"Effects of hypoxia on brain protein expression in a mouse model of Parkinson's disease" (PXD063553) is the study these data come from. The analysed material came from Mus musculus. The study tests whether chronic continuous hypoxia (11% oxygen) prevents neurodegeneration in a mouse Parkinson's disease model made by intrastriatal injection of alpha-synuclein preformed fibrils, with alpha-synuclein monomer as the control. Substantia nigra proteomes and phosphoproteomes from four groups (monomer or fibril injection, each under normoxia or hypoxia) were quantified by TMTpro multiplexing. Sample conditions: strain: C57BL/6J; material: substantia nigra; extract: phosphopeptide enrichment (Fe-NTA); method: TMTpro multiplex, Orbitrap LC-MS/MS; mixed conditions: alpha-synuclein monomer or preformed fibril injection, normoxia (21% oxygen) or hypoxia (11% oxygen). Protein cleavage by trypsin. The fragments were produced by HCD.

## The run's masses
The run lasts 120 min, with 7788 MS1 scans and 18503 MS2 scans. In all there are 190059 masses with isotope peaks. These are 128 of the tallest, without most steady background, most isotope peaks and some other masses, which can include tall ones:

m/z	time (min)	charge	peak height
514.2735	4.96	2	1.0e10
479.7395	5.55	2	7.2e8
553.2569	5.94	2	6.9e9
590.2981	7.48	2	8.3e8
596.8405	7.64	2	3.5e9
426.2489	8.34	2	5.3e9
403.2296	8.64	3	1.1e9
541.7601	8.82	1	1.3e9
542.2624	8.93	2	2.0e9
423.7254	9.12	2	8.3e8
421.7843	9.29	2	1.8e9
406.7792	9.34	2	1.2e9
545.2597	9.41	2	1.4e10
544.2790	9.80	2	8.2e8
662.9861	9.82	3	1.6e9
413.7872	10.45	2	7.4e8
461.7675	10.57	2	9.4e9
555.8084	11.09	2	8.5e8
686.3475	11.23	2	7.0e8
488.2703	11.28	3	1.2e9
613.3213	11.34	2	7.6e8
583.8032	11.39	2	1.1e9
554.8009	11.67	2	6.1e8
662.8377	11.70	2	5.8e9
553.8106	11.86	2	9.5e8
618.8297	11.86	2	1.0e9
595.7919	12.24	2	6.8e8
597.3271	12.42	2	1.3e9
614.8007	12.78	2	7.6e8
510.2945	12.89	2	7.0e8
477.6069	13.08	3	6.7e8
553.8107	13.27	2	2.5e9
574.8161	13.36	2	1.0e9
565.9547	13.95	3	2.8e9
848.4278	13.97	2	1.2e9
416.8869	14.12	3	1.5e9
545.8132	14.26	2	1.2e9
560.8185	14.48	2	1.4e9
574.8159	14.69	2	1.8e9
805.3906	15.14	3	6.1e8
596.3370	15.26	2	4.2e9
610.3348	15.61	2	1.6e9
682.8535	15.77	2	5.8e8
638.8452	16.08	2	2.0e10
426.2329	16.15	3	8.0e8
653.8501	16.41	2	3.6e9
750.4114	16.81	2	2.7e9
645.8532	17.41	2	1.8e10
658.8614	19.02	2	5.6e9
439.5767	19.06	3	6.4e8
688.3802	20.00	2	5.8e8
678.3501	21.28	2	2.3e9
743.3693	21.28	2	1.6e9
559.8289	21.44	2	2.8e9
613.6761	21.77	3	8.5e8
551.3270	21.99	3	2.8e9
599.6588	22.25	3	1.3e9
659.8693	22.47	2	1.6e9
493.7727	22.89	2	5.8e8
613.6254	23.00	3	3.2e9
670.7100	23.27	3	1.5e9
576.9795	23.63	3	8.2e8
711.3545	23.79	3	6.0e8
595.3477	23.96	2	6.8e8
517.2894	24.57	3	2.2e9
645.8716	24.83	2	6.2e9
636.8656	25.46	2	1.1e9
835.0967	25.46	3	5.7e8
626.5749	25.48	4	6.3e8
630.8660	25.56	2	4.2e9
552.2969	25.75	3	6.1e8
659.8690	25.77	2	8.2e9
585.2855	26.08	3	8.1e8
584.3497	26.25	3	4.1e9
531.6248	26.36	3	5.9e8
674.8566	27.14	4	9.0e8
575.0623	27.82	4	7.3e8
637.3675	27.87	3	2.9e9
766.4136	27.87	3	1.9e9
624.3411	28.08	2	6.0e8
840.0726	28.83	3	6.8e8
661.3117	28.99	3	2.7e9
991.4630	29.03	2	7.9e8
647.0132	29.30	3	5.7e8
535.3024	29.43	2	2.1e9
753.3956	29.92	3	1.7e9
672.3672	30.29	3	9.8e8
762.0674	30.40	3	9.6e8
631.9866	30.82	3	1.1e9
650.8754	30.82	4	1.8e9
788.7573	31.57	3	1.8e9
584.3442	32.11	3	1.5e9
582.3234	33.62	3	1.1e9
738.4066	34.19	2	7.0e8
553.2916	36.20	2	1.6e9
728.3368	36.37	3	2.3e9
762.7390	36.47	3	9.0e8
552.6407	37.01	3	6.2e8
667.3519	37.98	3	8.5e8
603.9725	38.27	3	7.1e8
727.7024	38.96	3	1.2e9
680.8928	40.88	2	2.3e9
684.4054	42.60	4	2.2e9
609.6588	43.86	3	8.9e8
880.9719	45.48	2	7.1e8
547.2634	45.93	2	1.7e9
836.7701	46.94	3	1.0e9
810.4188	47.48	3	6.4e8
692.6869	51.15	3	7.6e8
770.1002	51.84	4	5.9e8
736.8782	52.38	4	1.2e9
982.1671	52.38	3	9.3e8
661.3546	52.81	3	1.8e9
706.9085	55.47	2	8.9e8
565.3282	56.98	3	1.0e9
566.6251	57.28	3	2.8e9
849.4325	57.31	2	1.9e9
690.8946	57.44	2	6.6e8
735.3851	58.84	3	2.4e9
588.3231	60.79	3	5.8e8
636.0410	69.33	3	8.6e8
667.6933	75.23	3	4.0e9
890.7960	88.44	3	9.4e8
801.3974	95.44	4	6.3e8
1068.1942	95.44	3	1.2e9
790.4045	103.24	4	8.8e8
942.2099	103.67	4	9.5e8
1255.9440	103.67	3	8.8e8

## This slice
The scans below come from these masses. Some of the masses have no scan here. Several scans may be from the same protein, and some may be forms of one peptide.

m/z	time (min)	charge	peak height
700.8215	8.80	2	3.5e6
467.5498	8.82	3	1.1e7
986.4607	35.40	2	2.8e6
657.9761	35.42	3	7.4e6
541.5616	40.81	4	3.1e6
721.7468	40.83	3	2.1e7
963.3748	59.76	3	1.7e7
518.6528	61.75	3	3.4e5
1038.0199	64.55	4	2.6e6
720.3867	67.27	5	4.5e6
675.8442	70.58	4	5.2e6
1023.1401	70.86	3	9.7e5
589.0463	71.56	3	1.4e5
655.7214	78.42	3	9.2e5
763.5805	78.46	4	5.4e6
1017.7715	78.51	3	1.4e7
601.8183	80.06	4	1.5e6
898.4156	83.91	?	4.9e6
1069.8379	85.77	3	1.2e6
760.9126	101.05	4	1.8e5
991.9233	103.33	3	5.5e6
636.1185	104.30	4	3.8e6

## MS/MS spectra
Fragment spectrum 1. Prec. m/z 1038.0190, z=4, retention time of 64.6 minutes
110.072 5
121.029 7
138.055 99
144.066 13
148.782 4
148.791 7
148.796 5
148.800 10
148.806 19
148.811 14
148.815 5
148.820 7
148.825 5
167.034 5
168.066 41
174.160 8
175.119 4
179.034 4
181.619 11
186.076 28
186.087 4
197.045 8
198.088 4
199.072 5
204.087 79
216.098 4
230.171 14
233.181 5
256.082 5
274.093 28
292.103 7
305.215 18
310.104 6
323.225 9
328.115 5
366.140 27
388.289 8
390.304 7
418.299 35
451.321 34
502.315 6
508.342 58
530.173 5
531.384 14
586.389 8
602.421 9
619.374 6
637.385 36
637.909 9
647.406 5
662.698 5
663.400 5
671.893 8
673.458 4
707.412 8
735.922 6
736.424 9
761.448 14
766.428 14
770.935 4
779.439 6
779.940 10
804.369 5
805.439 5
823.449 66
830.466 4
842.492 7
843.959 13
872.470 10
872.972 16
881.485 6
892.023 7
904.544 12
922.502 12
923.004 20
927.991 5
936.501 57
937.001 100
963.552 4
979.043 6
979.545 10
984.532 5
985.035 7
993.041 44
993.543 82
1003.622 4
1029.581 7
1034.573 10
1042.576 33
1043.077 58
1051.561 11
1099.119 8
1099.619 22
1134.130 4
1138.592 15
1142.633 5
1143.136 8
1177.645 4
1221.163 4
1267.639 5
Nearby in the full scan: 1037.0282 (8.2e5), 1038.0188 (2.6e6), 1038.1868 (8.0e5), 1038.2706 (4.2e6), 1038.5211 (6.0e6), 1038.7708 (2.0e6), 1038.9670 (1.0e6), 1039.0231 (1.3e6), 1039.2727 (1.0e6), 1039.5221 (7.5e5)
Interpretation: [+304.2071]-LIAASSRPNQAGSEGQLVLSSSQS[+79.9663]EESDLGEEGK[+304.2071]
Assignment confidence: 0.40
Close rivals: [+304.2071]-LIAASSRPNQAGSEGQLVLSSS[+79.9663]QSEESDLGEEGK[+304.2071] (0.30); [+304.2071]-LIAASSRPNQAGSEGQLVLSS[+79.9663]SQSEESDLGEEGK[+304.2071] (0.25)
Too few site-determining ions to place the modification firmly.
Ion assignments for the leading candidate: 198.088 -> int. AGS-H2O; 216.098 -> int. AGS; 305.215 -> whole tag; 390.304 -> a1; 418.299 -> b1; 451.321 -> y1; 502.315 -> b7^2+; 508.342 -> y2; 531.384 -> b2; 602.421 -> b3; 619.374 -> y3-H2O; 637.385 -> y3; 671.893 -> b10^2+; 673.458 -> b4; 707.412 -> b11^2+; 735.922 -> b12^2+; 736.424 -> b12^2+ isotope; 766.428 -> y4; 779.439 -> b13^2+; 779.940 -> b13^2+ isotope; 805.439 -> y5-H2O; 823.449 -> y5; 843.959 -> b14^2+; 872.470 -> b15^2+; 872.972 -> b15^2+ isotope; 927.991 -> b16-NH3^2+; 936.501 -> b16^2+; 937.001 -> b16^2+ isotope; 984.532 -> b17-NH3^2+; 985.035 -> b17-NH3^2+ isotope; 993.041 -> b17^2+; 993.543 -> b17^2+ isotope; 1003.622 -> b7; 1042.576 -> b18^2+; 1043.077 -> b18^2+ isotope; 1051.561 -> y7; 1099.119 -> b19^2+; 1134.130 -> b20-NH3^2+; 1138.592 -> y8; 1142.633 -> b20^2+; 1143.136 -> b20^2+ isotope; 1177.645 -> b21-NH3^2+; 1221.163 -> b22-NH3^2+; 1267.639 -> y9

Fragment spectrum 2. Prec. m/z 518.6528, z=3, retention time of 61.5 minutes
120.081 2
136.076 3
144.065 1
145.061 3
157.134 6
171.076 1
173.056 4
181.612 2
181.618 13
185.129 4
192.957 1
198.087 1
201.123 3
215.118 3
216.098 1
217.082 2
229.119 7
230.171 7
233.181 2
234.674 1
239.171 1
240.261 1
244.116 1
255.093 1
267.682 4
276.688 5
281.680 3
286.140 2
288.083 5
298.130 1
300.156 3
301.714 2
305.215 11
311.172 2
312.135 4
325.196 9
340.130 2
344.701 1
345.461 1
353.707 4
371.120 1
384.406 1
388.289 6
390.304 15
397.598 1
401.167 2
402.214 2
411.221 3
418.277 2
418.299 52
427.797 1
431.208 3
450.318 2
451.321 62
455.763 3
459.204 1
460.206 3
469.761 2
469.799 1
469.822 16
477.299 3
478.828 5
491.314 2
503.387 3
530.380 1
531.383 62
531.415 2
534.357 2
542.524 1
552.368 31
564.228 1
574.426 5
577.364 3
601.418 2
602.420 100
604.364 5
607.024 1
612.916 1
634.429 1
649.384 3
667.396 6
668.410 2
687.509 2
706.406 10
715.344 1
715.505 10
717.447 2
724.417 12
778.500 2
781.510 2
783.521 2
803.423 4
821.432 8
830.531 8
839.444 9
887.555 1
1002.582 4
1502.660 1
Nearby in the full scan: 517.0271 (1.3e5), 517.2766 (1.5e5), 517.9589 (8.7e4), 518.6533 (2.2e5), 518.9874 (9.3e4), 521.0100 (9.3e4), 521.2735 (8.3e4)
Interpretation: [+304.2071]-IIALDGDTK[+304.2071]
Assignment confidence: 0.99
Ion assignments: 145.061 -> int. DG-CO; 157.134 -> int. IA-CO; 173.056 -> int. DG; 185.129 -> int. IA; 201.123 -> int. LD-CO; 217.082 -> int. DT; 229.119 -> int. LD; 267.682 -> y2-H2O^2+; 276.688 -> y2^2+; 286.140 -> int. LDG; 288.083 -> int. DGD; 300.156 -> int. ALD; 305.215 -> whole tag; 325.196 -> y3-H2O^2+; 353.707 -> y4-H2O^2+; 390.304 -> a1; 401.167 -> int. LDGD; 411.221 -> y5-H2O^2+; 418.299 -> b1; 451.321 -> y1; 503.387 -> a2; 531.383 -> b2; 534.357 -> y2-H2O; 552.368 -> y2; 574.426 -> a3; 602.420 -> b3; 649.384 -> y3-H2O; 667.396 -> y3; 687.509 -> a4; 706.406 -> y4-H2O; 715.505 -> b4; 724.417 -> y4; 821.432 -> y5-H2O; 830.531 -> b5; 839.444 -> y5; 887.555 -> b6; 1002.582 -> b7

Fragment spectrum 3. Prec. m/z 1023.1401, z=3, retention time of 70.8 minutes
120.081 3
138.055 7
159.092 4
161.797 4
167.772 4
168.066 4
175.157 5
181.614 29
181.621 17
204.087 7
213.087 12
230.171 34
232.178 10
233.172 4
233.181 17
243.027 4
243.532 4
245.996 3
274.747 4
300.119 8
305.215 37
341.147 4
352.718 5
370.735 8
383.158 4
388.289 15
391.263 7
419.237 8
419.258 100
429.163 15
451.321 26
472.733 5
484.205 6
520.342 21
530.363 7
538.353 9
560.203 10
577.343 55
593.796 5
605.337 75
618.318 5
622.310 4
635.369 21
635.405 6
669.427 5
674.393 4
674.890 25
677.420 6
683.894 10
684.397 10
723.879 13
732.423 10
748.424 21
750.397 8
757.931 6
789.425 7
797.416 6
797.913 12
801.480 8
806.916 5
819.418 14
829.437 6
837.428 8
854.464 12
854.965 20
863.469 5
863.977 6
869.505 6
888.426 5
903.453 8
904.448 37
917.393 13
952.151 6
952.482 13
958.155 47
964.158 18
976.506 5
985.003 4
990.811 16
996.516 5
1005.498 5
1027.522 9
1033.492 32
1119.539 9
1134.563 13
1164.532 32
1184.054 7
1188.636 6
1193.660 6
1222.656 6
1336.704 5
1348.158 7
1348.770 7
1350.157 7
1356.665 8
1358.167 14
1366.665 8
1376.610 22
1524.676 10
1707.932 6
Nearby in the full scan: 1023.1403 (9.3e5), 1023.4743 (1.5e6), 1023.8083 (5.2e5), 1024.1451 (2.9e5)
Interpretation: [+304.2071]-NWPSDEMPDFPK[+304.2071]S[+79.9663]DDS[+79.9663]K[+304.2071]
Assignment confidence: 0.99
Ion assignments: 120.081 -> imm. F; 159.092 -> imm. W; 300.119 -> int. PSD; 305.215 -> whole tag; 391.263 -> a1; 419.258 -> b1; 429.163 -> int. PSDE; 451.321 -> y1; 520.342 -> y2-H3PO4; 560.203 -> int. PSDEM; 577.343 -> a2; 605.337 -> b2; 618.318 -> y2; 635.369 -> y3-H3PO4; 674.393 -> a3; 723.879 -> y7-H3PO4^2+; 750.397 -> y4-H3PO4; 789.425 -> b4; 797.416 -> y8-H3PO4^2+; 797.913 -> y8-H3PO4^2+ isotope; 903.453 -> y10-H3PO4^2+; 904.448 -> b5; 917.393 -> y5-H3PO4; 1005.498 -> a6; 1033.492 -> b6; 1164.532 -> b7; 1376.610 -> b9

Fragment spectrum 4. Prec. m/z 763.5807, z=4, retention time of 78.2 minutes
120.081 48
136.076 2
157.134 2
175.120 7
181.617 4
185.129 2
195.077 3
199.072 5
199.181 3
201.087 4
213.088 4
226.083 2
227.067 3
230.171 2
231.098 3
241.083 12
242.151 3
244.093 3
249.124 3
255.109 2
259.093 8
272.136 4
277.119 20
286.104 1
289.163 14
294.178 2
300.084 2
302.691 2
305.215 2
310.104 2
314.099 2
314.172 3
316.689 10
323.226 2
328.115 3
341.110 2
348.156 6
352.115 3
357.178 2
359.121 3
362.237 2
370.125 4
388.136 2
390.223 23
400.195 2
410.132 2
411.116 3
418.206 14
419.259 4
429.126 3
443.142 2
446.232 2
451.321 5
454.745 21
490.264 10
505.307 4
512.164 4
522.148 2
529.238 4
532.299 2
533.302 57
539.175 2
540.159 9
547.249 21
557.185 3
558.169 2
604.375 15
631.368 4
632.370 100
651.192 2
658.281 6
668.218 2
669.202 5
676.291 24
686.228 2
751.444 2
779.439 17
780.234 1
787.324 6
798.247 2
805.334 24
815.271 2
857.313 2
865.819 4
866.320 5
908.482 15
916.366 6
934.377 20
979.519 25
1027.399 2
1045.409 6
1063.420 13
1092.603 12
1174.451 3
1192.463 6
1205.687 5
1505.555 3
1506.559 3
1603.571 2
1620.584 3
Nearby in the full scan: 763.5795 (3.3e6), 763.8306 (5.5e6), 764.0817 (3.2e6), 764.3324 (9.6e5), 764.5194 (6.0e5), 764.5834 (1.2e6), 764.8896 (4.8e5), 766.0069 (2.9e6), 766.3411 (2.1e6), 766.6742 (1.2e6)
Interpretation: [+304.2071]-GGNVFEALIQDDS[+79.9663]EEEEEEEENR
Assignment confidence: 0.99
Ion assignments: 120.081 -> imm. F; 157.134 -> int. AL-CO; 175.120 -> y1; 185.129 -> int. AL; 201.087 -> int. EA; 231.098 -> int. EE-CO; 241.083 -> int. EE-H2O; 242.151 -> int. IQ; 244.093 -> int. QD; 249.124 -> int. FE-CO; 259.093 -> int. EE; 272.136 -> y2-NH3; 277.119 -> int. FE; 289.163 -> y2; 305.215 -> whole tag; 314.172 -> int. EAL; 348.156 -> int. FEA; 357.178 -> int. IQD; 359.121 -> int. QDD; 362.237 -> b1; 370.125 -> int. EEE-H2O; 388.136 -> int. EEE; 400.195 -> y3-H2O; 418.206 -> y3; 419.259 -> b2; 505.307 -> a3; 529.238 -> y4-H2O; 533.302 -> b3; 547.249 -> y4; 604.375 -> a4; 632.370 -> b4; 658.281 -> y5-H2O; 676.291 -> y5; 751.444 -> a5; 779.439 -> b5; 787.324 -> y6-H2O; 805.334 -> y6; 908.482 -> b6; 916.366 -> y7-H2O; 934.377 -> y7; 979.519 -> b7; 1045.409 -> y8-H2O; 1063.420 -> y8; 1092.603 -> b8; 1174.451 -> y9-H2O; 1192.463 -> y9; 1205.687 -> b9; 1505.555 -> y12-H3PO4; 1506.559 -> y12-H3PO4 isotope; 1620.584 -> y13-H3PO4

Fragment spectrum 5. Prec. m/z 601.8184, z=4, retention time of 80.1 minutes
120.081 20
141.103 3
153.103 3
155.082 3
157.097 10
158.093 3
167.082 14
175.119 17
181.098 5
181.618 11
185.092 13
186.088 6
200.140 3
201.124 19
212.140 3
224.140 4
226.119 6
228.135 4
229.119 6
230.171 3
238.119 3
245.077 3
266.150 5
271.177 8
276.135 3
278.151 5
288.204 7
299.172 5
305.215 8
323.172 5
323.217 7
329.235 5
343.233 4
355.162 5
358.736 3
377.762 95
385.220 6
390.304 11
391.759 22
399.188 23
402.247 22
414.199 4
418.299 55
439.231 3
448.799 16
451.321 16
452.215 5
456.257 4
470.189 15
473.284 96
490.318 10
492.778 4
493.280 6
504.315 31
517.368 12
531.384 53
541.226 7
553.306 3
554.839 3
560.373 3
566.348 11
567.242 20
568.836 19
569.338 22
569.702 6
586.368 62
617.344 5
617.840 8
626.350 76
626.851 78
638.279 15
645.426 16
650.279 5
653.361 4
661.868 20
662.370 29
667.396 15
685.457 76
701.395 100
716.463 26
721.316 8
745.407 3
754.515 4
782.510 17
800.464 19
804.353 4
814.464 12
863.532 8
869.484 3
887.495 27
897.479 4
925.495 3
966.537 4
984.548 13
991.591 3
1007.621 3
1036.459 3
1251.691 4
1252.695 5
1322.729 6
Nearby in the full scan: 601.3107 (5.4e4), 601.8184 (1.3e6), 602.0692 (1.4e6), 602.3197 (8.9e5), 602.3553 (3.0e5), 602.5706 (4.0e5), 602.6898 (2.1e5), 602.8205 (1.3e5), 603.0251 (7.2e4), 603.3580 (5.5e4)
Interpretation: [+304.2071]-ILAT[+79.9663]PPQEDAPSVDIANIR
Assignment confidence: 0.99
Ion assignments: 157.097 -> int. PS-CO; 158.093 -> y1-NH3; 167.082 -> int. PS-H2O; 175.119 -> y1; 185.092 -> int. PS; 186.088 -> int. AN; 200.140 -> int. NI-CO; 201.124 -> int. DI-CO; 226.119 -> int. PQ; 228.135 -> int. NI; 229.119 -> int. DI; 245.077 -> int. ED; 271.177 -> y2-NH3; 288.204 -> y2; 299.172 -> int. IAN; 305.215 -> whole tag; 323.172 -> int. PPQ; 355.162 -> int. PQE; 385.220 -> y3-NH3; 390.304 -> a1; 399.188 -> int. PSVD; 402.247 -> y3; 414.199 -> int. DIAN; 418.299 -> b1; 452.215 -> int. PPQE; 456.257 -> y4-NH3; 470.189 -> int. PQED; 473.284 -> y4; 492.778 -> y9^2+; 531.384 -> b2; 541.226 -> int. PQEDA; 567.242 -> int. PPQED; 569.338 -> y5-NH3; 586.368 -> y5; 638.279 -> int. PPQEDA; 685.457 -> b4-H3PO4; 701.395 -> y6; 782.510 -> b5-H3PO4; 800.464 -> y7; 869.484 -> y8-H2O; 887.495 -> y8; 966.537 -> y9-H2O; 984.548 -> y9; 1007.621 -> b7-H3PO4; 1251.691 -> b9-H3PO4; 1252.695 -> b9-H3PO4 isotope; 1322.729 -> b10-H3PO4

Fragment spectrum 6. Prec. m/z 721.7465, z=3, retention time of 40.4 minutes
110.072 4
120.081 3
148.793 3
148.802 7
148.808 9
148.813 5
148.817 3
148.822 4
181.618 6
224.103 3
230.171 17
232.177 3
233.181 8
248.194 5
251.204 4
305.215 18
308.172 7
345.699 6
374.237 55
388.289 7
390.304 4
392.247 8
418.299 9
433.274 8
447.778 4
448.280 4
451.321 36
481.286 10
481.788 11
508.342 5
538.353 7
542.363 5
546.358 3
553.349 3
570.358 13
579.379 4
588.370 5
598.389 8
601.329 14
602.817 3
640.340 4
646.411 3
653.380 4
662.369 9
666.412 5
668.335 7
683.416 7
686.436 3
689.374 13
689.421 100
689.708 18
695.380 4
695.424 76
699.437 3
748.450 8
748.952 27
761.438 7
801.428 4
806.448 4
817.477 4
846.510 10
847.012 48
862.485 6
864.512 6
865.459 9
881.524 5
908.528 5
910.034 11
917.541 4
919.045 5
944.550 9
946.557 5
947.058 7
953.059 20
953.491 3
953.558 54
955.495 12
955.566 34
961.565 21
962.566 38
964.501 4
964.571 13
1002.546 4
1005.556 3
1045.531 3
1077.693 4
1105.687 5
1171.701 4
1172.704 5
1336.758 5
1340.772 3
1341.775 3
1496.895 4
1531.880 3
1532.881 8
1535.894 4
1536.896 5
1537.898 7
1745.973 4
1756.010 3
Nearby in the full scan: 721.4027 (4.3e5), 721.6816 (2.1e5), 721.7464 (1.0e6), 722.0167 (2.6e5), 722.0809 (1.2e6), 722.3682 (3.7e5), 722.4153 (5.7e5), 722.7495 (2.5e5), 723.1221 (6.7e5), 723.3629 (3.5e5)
Interpretation: [+304.2071]-S[+79.9663]PVPARPLPPTSQK[+304.2071]
Assignment confidence: 0.90
Ion assignments: 305.215 -> whole tag; 447.778 -> b6-H3PO4^2+; 451.321 -> y1; 481.286 -> y6^2+; 481.788 -> y6^2+ isotope; 570.358 -> b3-H3PO4; 579.379 -> y2; 640.340 -> a3; 666.412 -> y3; 668.335 -> b3; 748.450 -> y11^2+; 846.510 -> y13^2+; 864.512 -> y5; 961.565 -> y6; 1171.701 -> y8; 1172.704 -> y8 isotope

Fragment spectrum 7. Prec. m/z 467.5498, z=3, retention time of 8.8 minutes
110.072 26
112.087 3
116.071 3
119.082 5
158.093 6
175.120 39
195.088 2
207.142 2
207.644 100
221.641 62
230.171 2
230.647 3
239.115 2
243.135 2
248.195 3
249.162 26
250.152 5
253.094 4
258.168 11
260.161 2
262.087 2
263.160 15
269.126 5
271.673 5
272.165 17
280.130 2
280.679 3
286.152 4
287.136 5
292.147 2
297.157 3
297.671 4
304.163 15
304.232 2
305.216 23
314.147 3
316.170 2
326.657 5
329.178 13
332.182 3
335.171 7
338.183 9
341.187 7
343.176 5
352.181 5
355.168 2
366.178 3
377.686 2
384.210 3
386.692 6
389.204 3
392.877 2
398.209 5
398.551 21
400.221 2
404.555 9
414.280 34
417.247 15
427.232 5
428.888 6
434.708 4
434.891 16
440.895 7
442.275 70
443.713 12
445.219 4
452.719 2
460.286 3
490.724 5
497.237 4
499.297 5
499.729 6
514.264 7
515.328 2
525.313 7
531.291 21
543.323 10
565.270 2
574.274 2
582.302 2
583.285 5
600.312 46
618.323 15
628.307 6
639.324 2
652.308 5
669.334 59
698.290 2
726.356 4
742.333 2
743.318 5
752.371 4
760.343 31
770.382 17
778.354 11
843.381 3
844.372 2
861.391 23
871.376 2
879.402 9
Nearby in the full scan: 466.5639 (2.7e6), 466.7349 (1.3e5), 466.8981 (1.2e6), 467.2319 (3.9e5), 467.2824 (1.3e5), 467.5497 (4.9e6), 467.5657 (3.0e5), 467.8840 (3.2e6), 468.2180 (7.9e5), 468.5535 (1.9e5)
Interpretation: [+304.2071]-HTC[+57.0215]S[+79.9663]NLER
Assignment confidence: 0.98
Ion assignments: 110.072 -> imm. H; 112.087 -> imm. R-NH3; 158.093 -> y1-NH3; 175.120 -> y1; 221.641 -> b1^2+; 243.135 -> int. LE; 262.087 -> int. TC[+57.0215]; 263.160 -> b2-H2O^2+; 272.165 -> b2^2+; 286.152 -> y2-H2O; 287.136 -> y2-NH3; 304.163 -> y2; 305.216 -> whole tag; 343.176 -> b3-H2O^2+; 352.181 -> b3^2+; 386.692 -> b4-H3PO4^2+; 400.221 -> y3-NH3; 414.280 -> a1; 417.247 -> y3; 434.891 -> prec-H3PO4^3+; 442.275 -> b1; 443.713 -> b5-H3PO4^2+; 514.264 -> y4-NH3; 515.328 -> a2; 525.313 -> b2-H2O; 531.291 -> y4; 543.323 -> b2; 600.312 -> y5-H3PO4; 698.290 -> y5; 760.343 -> y6-H3PO4; 861.391 -> y7-H3PO4

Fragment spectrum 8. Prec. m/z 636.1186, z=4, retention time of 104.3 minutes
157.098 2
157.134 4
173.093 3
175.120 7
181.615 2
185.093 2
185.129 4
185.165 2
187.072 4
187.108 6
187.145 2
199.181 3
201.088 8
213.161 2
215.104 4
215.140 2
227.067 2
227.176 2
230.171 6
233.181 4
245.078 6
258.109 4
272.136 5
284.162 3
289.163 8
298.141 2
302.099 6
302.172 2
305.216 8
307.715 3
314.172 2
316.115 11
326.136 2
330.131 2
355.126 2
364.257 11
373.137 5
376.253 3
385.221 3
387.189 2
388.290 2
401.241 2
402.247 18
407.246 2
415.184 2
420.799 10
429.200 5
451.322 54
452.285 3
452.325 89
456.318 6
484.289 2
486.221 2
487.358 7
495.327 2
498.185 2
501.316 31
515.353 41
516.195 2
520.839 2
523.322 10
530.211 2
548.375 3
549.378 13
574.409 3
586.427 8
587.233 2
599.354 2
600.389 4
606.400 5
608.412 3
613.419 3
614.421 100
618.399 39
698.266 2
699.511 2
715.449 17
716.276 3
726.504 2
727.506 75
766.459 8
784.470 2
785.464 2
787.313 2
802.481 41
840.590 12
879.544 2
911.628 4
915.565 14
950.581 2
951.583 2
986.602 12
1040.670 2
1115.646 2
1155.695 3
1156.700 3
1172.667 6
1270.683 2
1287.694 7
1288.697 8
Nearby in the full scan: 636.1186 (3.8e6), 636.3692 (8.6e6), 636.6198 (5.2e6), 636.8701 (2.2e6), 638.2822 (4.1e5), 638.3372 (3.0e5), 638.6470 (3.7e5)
Interpretation: [+304.2071]-PLVIIAEDVDGEALSTLVLNR
Assignment confidence: 0.99
Ion assignments: 157.134 -> int. IA-CO; 173.093 -> int. AE-CO; 175.120 -> y1; 185.129 -> int. IA; 185.165 -> int. LV-CO; 187.072 -> int. GE; 187.108 -> int. DV-CO; 187.145 -> int. TL-CO; 199.181 -> int. II-CO; 201.088 -> int. AE; 213.161 -> int. LV; 215.104 -> int. DV; 215.140 -> int. TL; 227.067 -> int. ED-H2O; 227.176 -> int. II; 245.078 -> int. ED; 258.109 -> int. GEA; 272.136 -> y2-NH3; 284.162 -> int. LST-H2O; 289.163 -> y2; 302.099 -> int. DGE; 302.172 -> int. LST; 305.216 -> whole tag; 314.172 -> int. IAE; 316.115 -> int. AED; 330.131 -> int. DVD; 373.137 -> int. DGEA; 385.221 -> y3-NH3; 401.241 -> int. STLV; 402.247 -> y3; 415.184 -> int. AEDV; 429.200 -> int. IAED; 484.289 -> y4-NH3; 487.358 -> a2; 501.316 -> y4; 515.353 -> b2; 586.427 -> a3; 614.421 -> b3; 699.511 -> a4; 715.449 -> y6; 727.506 -> b4; 784.470 -> y7-H2O; 802.481 -> y7; 840.590 -> b5; 911.628 -> b6; 915.565 -> y8; 986.602 -> y9; 1040.670 -> b7; 1115.646 -> y10; 1155.695 -> b8; 1156.700 -> b8 isotope; 1172.667 -> y11; 1287.694 -> y12; 1288.697 -> y12 isotope

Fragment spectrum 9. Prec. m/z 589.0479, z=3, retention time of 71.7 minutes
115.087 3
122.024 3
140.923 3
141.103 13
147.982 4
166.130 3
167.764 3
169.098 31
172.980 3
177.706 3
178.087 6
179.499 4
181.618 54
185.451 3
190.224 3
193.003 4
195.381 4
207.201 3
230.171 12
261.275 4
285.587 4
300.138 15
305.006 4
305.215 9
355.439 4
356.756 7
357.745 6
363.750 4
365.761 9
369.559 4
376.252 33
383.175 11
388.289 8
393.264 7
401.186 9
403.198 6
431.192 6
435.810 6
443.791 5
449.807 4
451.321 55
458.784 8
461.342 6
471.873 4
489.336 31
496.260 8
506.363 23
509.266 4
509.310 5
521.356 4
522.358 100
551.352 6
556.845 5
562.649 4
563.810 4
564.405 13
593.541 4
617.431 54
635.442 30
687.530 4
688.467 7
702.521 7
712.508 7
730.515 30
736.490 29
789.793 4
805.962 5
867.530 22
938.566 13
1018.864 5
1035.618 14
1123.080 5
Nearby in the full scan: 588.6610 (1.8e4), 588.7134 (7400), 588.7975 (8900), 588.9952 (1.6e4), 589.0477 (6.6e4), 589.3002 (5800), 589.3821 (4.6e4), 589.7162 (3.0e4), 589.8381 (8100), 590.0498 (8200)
Interpretation: ALK[+304.2071]IPAMTIAK[+304.2071]
Assignment confidence: 0.99
Ion assignments: 141.103 -> int. PA-CO; 169.098 -> int. PA; 300.138 -> int. PAM; 305.215 -> whole tag; 356.756 -> b4-H2O^2+; 365.761 -> b4^2+; 401.186 -> int. PAMT; 449.807 -> b6^2+; 451.321 -> y1; 509.310 -> y7-H2O^2+; 522.358 -> y2; 556.845 -> b8-H2O^2+; 617.431 -> b3; 635.442 -> y3; 702.521 -> a4; 712.508 -> b4-H2O; 730.515 -> b4; 736.490 -> y4; 867.530 -> y5; 938.566 -> y6; 1035.618 -> y7

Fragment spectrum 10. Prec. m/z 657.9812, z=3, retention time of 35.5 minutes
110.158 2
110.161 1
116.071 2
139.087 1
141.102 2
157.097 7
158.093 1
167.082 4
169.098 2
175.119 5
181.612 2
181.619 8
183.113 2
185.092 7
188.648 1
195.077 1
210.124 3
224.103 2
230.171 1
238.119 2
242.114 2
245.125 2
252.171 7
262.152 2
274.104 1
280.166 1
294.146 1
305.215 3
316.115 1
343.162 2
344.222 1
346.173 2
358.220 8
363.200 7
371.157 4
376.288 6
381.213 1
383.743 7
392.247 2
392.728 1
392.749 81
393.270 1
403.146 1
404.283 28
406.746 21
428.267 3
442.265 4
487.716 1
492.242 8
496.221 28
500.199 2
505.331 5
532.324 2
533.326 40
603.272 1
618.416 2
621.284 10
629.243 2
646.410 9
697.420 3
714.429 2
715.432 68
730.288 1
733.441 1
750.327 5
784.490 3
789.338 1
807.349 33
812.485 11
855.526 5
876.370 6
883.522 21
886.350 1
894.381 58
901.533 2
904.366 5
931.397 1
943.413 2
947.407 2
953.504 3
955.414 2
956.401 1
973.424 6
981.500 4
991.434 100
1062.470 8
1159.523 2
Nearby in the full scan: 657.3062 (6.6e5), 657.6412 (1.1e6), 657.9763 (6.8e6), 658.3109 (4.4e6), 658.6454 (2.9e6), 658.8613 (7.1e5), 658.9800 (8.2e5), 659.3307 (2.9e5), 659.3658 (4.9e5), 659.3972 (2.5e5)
Interpretation: [+304.2071]-VELS[+79.9663]PAPSGEEETSR
Assignment confidence: 0.99
Ion assignments: 141.102 -> int. PA-CO; 157.097 -> int. PS-CO; 158.093 -> y1-NH3; 167.082 -> int. PS-H2O; 169.098 -> int. PA; 175.119 -> y1; 185.092 -> int. PS; 224.103 -> int. PSG-H2O; 242.114 -> int. PSG; 245.125 -> y2-NH3; 262.152 -> y2; 274.104 -> int. SGE; 305.215 -> whole tag; 316.115 -> int. GEE; 346.173 -> y3-NH3; 363.200 -> y3; 371.157 -> int. PSGE; 376.288 -> a1; 403.146 -> int. SGEE; 404.283 -> b1; 492.242 -> y4; 496.221 -> y9^2+; 500.199 -> int. PSGEE; 505.331 -> a2; 533.326 -> b2; 603.272 -> y5-H2O; 618.416 -> a3; 621.284 -> y5; 629.243 -> int. PSGEEE; 646.410 -> b3; 715.432 -> b4-H3PO4; 750.327 -> y6; 789.338 -> y7-H2O; 807.349 -> y7; 812.485 -> b5-H3PO4; 876.370 -> y8-H2O; 883.522 -> b6-H3PO4; 894.381 -> y8; 953.504 -> a6; 973.424 -> y9-H2O; 981.500 -> b6; 991.434 -> y9; 1062.470 -> y10; 1159.523 -> y11

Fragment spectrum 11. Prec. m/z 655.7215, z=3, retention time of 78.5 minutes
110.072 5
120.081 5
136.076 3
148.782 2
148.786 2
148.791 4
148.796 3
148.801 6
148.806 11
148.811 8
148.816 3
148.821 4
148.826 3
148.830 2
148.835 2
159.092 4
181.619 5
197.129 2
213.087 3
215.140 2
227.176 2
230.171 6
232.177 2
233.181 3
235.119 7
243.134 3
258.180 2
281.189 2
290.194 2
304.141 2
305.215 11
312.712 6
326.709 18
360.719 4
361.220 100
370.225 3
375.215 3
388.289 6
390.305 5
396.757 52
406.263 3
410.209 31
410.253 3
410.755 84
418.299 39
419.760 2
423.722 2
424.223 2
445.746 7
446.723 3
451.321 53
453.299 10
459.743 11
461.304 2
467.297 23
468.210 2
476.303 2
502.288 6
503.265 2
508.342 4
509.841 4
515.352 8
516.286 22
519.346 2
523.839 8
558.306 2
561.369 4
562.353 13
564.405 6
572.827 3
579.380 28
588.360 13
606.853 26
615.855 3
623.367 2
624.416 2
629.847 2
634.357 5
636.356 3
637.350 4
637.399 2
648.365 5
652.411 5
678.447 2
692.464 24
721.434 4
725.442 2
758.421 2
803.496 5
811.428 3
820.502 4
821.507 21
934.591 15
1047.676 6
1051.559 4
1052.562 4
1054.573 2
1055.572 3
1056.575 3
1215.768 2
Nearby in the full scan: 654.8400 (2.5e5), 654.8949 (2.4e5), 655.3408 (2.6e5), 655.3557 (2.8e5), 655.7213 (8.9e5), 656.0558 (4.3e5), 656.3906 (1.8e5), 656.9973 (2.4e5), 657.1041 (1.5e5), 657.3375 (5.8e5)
Interpretation: [+304.2071]-LPHS[+79.9663]VLLEIQK[+304.2071]
Assignment confidence: 0.99
Ion assignments: 110.072 -> imm. H; 215.140 -> int. LE-CO; 227.176 -> int. LL; 235.119 -> int. PH; 243.134 -> int. LE; 290.194 -> y2^2+; 305.215 -> whole tag; 326.709 -> b3^2+; 361.220 -> b4-H3PO4^2+; 390.305 -> a1; 410.209 -> b4^2+; 410.755 -> b5-H3PO4^2+; 418.299 -> b1; 451.321 -> y1; 459.743 -> b5^2+; 467.297 -> b6-H3PO4^2+; 515.352 -> b2; 516.286 -> b6^2+; 523.839 -> b7-H3PO4^2+; 561.369 -> y2-H2O; 562.353 -> y2-NH3; 572.827 -> b7^2+; 579.380 -> y2; 588.360 -> b8-H3PO4^2+; 624.416 -> a3; 637.350 -> b8^2+; 648.365 -> y8-H2O^2+; 652.411 -> b3; 692.464 -> y3; 721.434 -> b4-H3PO4; 725.442 -> y10-H3PO4^2+; 803.496 -> y4-H2O; 820.502 -> b5-H3PO4; 821.507 -> y4; 934.591 -> y5; 1047.676 -> y6; 1215.768 -> y8-H3PO4

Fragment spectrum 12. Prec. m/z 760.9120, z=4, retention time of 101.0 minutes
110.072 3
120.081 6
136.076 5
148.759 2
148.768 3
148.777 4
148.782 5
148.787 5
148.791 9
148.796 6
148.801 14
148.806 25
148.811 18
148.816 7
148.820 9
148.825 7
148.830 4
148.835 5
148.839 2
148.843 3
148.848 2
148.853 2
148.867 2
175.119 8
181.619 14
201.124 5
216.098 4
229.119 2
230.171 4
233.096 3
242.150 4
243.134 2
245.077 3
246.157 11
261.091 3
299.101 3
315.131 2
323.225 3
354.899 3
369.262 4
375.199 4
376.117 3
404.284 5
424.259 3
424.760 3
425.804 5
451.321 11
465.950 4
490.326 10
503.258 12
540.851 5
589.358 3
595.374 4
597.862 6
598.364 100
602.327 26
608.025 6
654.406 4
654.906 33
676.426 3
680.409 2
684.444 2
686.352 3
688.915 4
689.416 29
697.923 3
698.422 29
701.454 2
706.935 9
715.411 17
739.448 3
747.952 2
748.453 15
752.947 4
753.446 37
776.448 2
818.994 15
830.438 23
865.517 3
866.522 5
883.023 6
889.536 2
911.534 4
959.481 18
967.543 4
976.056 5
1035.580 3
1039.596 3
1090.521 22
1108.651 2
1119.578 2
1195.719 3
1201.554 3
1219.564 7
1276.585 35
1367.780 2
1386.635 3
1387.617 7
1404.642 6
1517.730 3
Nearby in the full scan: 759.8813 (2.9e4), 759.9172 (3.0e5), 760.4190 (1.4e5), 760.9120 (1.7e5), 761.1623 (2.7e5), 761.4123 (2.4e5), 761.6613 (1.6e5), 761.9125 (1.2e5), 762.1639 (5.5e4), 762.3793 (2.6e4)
Interpretation: [+304.2071]-K[+304.2071]LETDISQIQGEMEDIVQEAR
Assignment confidence: 0.99
Ion assignments: 175.119 -> y1; 201.124 -> int. IS; 216.098 -> int. SQ; 229.119 -> int. DI; 233.096 -> int. EM-CO; 242.150 -> int. QI; 243.134 -> int. LE; 245.077 -> int. ED; 246.157 -> y2; 261.091 -> int. EM; 315.131 -> int. QGE; 369.262 -> b1^2+; 375.199 -> y3; 376.117 -> int. MED; 425.804 -> b2^2+; 490.326 -> b3^2+; 503.258 -> y4; 540.851 -> b4^2+; 589.358 -> b5-H2O^2+; 598.364 -> b5^2+; 602.327 -> y5; 654.906 -> b6^2+; 689.416 -> b7-H2O^2+; 698.422 -> b7^2+; 715.411 -> y6; 753.446 -> b8-H2O^2+; 818.994 -> b9^2+; 830.438 -> y7; 883.023 -> b10^2+; 911.534 -> b11^2+; 959.481 -> y8; 967.543 -> b12-NH3^2+; 976.056 -> b12^2+; 1090.521 -> y9; 1195.719 -> b5; 1201.554 -> y10-H2O; 1219.564 -> y10; 1276.585 -> y11; 1386.635 -> y12-H2O; 1387.617 -> y12-NH3; 1404.642 -> y12; 1517.730 -> y13

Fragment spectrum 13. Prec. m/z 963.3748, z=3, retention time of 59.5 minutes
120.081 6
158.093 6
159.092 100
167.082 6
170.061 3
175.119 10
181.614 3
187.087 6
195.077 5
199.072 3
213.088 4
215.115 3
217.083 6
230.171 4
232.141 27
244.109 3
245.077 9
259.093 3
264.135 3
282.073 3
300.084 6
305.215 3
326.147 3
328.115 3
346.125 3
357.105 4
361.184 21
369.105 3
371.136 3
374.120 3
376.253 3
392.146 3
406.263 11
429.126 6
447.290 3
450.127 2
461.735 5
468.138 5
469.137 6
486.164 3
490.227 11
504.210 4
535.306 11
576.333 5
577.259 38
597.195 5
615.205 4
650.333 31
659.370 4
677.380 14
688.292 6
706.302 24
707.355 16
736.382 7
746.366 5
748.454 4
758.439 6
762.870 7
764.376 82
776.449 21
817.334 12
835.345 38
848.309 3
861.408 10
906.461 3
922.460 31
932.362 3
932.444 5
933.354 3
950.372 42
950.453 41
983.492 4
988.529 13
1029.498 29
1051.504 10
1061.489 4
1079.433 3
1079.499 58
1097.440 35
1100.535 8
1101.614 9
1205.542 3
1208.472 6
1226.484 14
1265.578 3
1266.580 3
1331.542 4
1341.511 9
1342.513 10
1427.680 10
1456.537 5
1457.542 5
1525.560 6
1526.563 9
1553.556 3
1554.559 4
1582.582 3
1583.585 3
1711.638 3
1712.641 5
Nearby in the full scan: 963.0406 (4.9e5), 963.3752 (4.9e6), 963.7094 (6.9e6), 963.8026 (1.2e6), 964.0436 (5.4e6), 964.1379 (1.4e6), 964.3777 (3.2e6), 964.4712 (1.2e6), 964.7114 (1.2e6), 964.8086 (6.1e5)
Interpretation: [+304.2071]-TEDGGWEWS[+79.9663]DDEFDEESEEGR
Assignment confidence: 0.99
Ion assignments: 120.081 -> imm. F; 158.093 -> y1-NH3; 159.092 -> imm. W; 175.119 -> y1; 199.072 -> int. ES-H2O; 215.115 -> y2-NH3; 217.083 -> int. ES; 232.141 -> y2; 244.109 -> int. GW; 245.077 -> int. ED; 259.093 -> int. EE; 305.215 -> whole tag; 328.115 -> int. EES-H2O; 346.125 -> int. EES; 361.184 -> y3; 374.120 -> int. DEE; 392.146 -> int. DEF; 406.263 -> b1; 490.227 -> y4; 535.306 -> b2; 577.259 -> y5; 650.333 -> b3; 688.292 -> y6-H2O; 706.302 -> y6; 707.355 -> b4; 736.382 -> a5; 746.366 -> b5-H2O; 764.376 -> b5; 817.334 -> y7-H2O; 835.345 -> y7; 922.460 -> a6; 932.362 -> y8-H2O; 932.444 -> b6-H2O; 933.354 -> y8-NH3; 950.372 -> y8; 950.453 -> b6; 1051.504 -> a7; 1061.489 -> b7-H2O; 1079.433 -> y9-H2O; 1079.499 -> b7; 1097.440 -> y9; 1208.472 -> y10-H2O; 1226.484 -> y10; 1265.578 -> b8; 1266.580 -> b8 isotope; 1341.511 -> y11; 1342.513 -> y11 isotope; 1456.537 -> y12; 1457.542 -> y12 isotope; 1525.560 -> y13-H3PO4; 1526.563 -> y13-H3PO4 isotope; 1711.638 -> y14-H3PO4; 1712.641 -> y14-H3PO4 isotope

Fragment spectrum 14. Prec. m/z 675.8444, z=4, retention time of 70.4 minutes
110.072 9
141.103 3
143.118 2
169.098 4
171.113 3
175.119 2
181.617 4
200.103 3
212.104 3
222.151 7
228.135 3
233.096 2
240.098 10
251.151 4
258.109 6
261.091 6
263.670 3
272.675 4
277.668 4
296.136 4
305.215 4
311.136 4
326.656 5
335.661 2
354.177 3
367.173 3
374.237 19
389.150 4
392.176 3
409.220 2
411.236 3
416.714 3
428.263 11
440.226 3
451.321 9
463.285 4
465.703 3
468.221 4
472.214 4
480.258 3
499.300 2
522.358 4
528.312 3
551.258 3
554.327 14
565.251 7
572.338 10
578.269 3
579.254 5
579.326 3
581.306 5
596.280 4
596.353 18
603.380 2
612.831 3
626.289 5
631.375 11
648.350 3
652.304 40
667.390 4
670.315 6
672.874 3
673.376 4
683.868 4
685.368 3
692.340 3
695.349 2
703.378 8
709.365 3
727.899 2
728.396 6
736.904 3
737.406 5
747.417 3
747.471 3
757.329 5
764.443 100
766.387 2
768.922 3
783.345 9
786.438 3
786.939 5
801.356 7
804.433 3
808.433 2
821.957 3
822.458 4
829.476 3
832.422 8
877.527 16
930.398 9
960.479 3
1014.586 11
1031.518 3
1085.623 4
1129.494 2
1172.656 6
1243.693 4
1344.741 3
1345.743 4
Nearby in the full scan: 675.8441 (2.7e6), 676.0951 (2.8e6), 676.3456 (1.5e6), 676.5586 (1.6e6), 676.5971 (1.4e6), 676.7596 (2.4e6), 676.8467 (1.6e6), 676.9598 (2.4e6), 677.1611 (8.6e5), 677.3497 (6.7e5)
Interpretation: [+304.2071]-S[+79.9663]PTMEQAVQTASAHLPAPAPVGR
Assignment confidence: 0.99
Ion assignments: 110.072 -> imm. H; 141.103 -> int. PA-CO; 143.118 -> int. AV-CO; 169.098 -> int. PA; 171.113 -> int. AV; 175.119 -> y1; 200.103 -> int. QA; 228.135 -> int. VQ; 233.096 -> int. TM; 240.098 -> int. EQ-H2O; 251.151 -> int. HL; 258.109 -> int. EQ; 261.091 -> int. ME; 296.136 -> int. SAH; 305.215 -> whole tag; 367.173 -> int. ASAH; 389.150 -> int. MEQ; 409.220 -> int. SAHL; 411.236 -> y4-NH3; 428.263 -> y4; 472.214 -> b1; 499.300 -> y5; 551.258 -> b2-H2O; 572.338 -> b3-H3PO4; 579.326 -> y6-NH3; 596.353 -> y6; 652.304 -> b3-H2O; 667.390 -> y7; 670.315 -> b3; 672.874 -> y14^2+; 673.376 -> y14^2+ isotope; 703.378 -> b4-H3PO4; 727.899 -> y15-H2O^2+; 728.396 -> y15-NH3^2+; 736.904 -> y15^2+; 737.406 -> y15^2+ isotope; 747.417 -> y8-NH3; 764.443 -> y8; 783.345 -> b4-H2O; 786.438 -> y16^2+; 786.939 -> y16^2+ isotope; 801.356 -> b4; 821.957 -> y17^2+; 822.458 -> y17^2+ isotope; 832.422 -> b5-H3PO4; 877.527 -> y9; 930.398 -> b5; 960.479 -> b6-H3PO4; 1014.586 -> y10; 1031.518 -> b7-H3PO4; 1085.623 -> y11; 1129.494 -> b7; 1172.656 -> y12; 1243.693 -> y13; 1344.741 -> y14; 1345.743 -> y14 isotope

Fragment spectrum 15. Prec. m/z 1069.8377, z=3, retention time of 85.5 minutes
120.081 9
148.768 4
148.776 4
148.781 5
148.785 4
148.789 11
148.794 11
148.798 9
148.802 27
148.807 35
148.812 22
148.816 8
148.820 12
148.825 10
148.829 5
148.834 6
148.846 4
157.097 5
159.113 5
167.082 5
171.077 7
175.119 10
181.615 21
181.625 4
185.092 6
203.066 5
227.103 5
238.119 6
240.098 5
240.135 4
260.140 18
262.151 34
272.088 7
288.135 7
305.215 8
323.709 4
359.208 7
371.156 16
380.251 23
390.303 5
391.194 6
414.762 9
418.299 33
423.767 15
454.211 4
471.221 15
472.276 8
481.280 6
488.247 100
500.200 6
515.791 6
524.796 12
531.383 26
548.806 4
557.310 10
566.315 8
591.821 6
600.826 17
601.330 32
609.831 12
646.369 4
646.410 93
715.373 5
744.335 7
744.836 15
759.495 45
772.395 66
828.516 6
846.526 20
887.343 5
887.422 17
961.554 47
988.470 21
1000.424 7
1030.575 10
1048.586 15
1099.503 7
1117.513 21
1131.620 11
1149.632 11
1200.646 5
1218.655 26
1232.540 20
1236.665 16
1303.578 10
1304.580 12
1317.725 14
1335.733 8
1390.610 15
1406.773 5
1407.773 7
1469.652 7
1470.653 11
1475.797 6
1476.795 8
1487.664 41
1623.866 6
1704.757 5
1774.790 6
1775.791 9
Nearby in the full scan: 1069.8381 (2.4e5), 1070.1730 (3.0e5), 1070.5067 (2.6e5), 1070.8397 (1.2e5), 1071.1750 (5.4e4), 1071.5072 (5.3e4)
Interpretation: [+304.2071]-LLDLSDSTSVAS[+79.9663]FPSADETDGNLPESR
Assignment confidence: 0.98
Ion assignments: 120.081 -> imm. F; 157.097 -> int. PS-CO; 167.082 -> int. PS-H2O; 175.119 -> y1; 185.092 -> int. PS; 203.066 -> int. SD; 227.103 -> int. PE; 262.151 -> y2; 305.215 -> whole tag; 371.156 -> int. PSAD; 390.303 -> a1; 391.194 -> y3; 418.299 -> b1; 471.221 -> y4-NH3; 488.247 -> y4; 500.200 -> int. PSADE; 531.383 -> b2; 601.330 -> y5; 646.410 -> b3; 715.373 -> y6; 744.335 -> y14^2+; 759.495 -> b4; 772.395 -> y7; 828.516 -> b5-H2O; 846.526 -> b5; 887.422 -> y8; 961.554 -> b6; 988.470 -> y9; 1030.575 -> b7-H2O; 1048.586 -> b7; 1099.503 -> y10-H2O; 1117.513 -> y10; 1131.620 -> b8-H2O; 1149.632 -> b8; 1218.655 -> b9-H2O; 1232.540 -> y11; 1236.665 -> b9; 1303.578 -> y12; 1304.580 -> y12 isotope; 1317.725 -> b10-H2O; 1335.733 -> b10; 1390.610 -> y13; 1406.773 -> b11; 1407.773 -> b11 isotope; 1469.652 -> y14-H2O; 1470.653 -> y14-H2O isotope; 1475.797 -> b12-H3PO4; 1476.795 -> b12-H3PO4 isotope; 1487.664 -> y14; 1774.790 -> y17-H3PO4; 1775.791 -> y17-H3PO4 isotope

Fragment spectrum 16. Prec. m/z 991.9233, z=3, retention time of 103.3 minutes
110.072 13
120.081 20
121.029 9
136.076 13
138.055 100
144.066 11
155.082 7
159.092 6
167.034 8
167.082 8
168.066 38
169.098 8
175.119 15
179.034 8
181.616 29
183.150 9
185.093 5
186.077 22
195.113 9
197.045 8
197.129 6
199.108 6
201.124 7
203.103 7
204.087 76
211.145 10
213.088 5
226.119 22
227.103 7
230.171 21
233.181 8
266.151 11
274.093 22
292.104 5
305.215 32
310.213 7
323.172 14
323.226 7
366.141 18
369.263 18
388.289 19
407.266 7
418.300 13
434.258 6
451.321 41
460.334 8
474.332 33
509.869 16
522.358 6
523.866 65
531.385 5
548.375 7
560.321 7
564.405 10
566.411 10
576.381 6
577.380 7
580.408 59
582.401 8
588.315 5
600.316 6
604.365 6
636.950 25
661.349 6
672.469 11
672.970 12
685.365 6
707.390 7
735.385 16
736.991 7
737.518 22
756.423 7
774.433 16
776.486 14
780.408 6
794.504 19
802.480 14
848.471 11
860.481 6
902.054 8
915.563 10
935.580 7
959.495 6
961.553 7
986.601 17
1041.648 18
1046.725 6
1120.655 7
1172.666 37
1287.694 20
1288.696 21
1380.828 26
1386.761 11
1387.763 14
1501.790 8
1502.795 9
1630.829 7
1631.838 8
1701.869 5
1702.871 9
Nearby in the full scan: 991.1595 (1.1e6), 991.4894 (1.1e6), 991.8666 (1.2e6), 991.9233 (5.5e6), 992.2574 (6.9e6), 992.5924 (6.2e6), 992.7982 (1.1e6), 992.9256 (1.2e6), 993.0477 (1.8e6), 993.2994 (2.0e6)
Relative to scan 8, the neutral mass is about 432.30 Da heavier. Shared peaks include scan 8's y1, y7, y8, y9, y11 and y12. Shifted by that mass: scan 8's b3 to 1046.725 (b4 here).
Interpretation: [+304.2071]-K[+304.2071]PLVIIAEDVDGEALSTLVLNR
Assignment confidence: 0.99
Ion assignments: 175.119 -> y1; 305.215 -> whole tag; 310.213 -> int. PLV; 369.263 -> b1^2+; 474.332 -> b3^2+; 523.866 -> b4^2+; 580.408 -> b5^2+; 636.950 -> b6^2+; 672.469 -> b7^2+; 672.970 -> b7^2+ isotope; 685.365 -> y13-NH3^2+; 736.991 -> b8^2+; 737.518 -> b1; 794.504 -> b9^2+; 802.480 -> y7; 915.563 -> y8; 986.601 -> y9; 1046.725 -> b4; 1172.666 -> y11; 1287.694 -> y12; 1288.696 -> y12 isotope; 1386.761 -> y13; 1387.763 -> y13 isotope; 1501.790 -> y14; 1502.795 -> y14 isotope; 1630.829 -> y15; 1631.838 -> y15 isotope; 1701.869 -> y16; 1702.871 -> y16 isotope

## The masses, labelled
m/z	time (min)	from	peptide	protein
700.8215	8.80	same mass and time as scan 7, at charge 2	[+304.2071]-HTC[+57.0215]S[+79.9663]NLER	Clvs1
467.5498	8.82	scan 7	[+304.2071]-HTC[+57.0215]S[+79.9663]NLER	Clvs1
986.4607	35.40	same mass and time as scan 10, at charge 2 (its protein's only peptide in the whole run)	[+304.2071]-VELS[+79.9663]PAPSGEEETSR	Tnk2 (rests on one peptide)
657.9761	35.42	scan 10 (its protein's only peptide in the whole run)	[+304.2071]-VELS[+79.9663]PAPSGEEETSR	Tnk2 (rests on one peptide)
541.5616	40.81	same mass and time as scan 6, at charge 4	[+304.2071]-S[+79.9663]PVPARPLPPTSQK[+304.2071]	Lsm14a
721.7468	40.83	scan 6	[+304.2071]-S[+79.9663]PVPARPLPPTSQK[+304.2071]	Lsm14a
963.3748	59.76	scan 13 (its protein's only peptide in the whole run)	[+304.2071]-TEDGGWEWS[+79.9663]DDEFDEESEEGR	Oxsr1 (rests on one peptide)
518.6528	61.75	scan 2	[+304.2071]-IIALDGDTK[+304.2071]	Tkt
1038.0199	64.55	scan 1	[+304.2071]-LIAASSRPNQAGSEGQLVLSSSQS[+79.9663]EESDLGEEGK[+304.2071] (site uncertain)	Appl1
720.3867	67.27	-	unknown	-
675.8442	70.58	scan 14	[+304.2071]-S[+79.9663]PTMEQAVQTASAHLPAPAPVGR	Lsm14a
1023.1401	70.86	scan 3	[+304.2071]-NWPSDEMPDFPK[+304.2071]S[+79.9663]DDS[+79.9663]K[+304.2071]	Arhgap1
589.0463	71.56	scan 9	ALK[+304.2071]IPAMTIAK[+304.2071]	Hspd1
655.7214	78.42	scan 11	[+304.2071]-LPHS[+79.9663]VLLEIQK[+304.2071]	Psat1
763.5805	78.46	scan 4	[+304.2071]-GGNVFEALIQDDS[+79.9663]EEEEEEEENR	Abcf1
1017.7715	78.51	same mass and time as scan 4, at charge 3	[+304.2071]-GGNVFEALIQDDS[+79.9663]EEEEEEEENR	Abcf1
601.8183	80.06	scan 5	[+304.2071]-ILAT[+79.9663]PPQEDAPSVDIANIR	Tkt
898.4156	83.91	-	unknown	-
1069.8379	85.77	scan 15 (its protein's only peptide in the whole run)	[+304.2071]-LLDLSDSTSVAS[+79.9663]FPSADETDGNLPESR	Rock1 (rests on one peptide)
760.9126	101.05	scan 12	[+304.2071]-K[+304.2071]LETDISQIQGEMEDIVQEAR	Myh2 (or a close relative)
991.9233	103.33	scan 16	[+304.2071]-K[+304.2071]PLVIIAEDVDGEALSTLVLNR	Hspd1
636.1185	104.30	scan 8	[+304.2071]-PLVIIAEDVDGEALSTLVLNR	Hspd1

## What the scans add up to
- Scans 2 and 5: 2 peptides of Transketolase (Tkt, P40142). These scans cover residues 284-302 and 335-343 of its 623 residues.
- Scans 6 and 14: 2 peptides of Protein LSM14 homolog A (Lsm14a, Q8K2F8). These scans cover residues 192-214 and 216-229 of its 462 residues.
- Scans 8, 9 and 16: 3 peptides of 60 kDa heat shock protein, mitochondrial (Hspd1, P63038). These scans cover residues 269-290 and 471-481 of its 573 residues.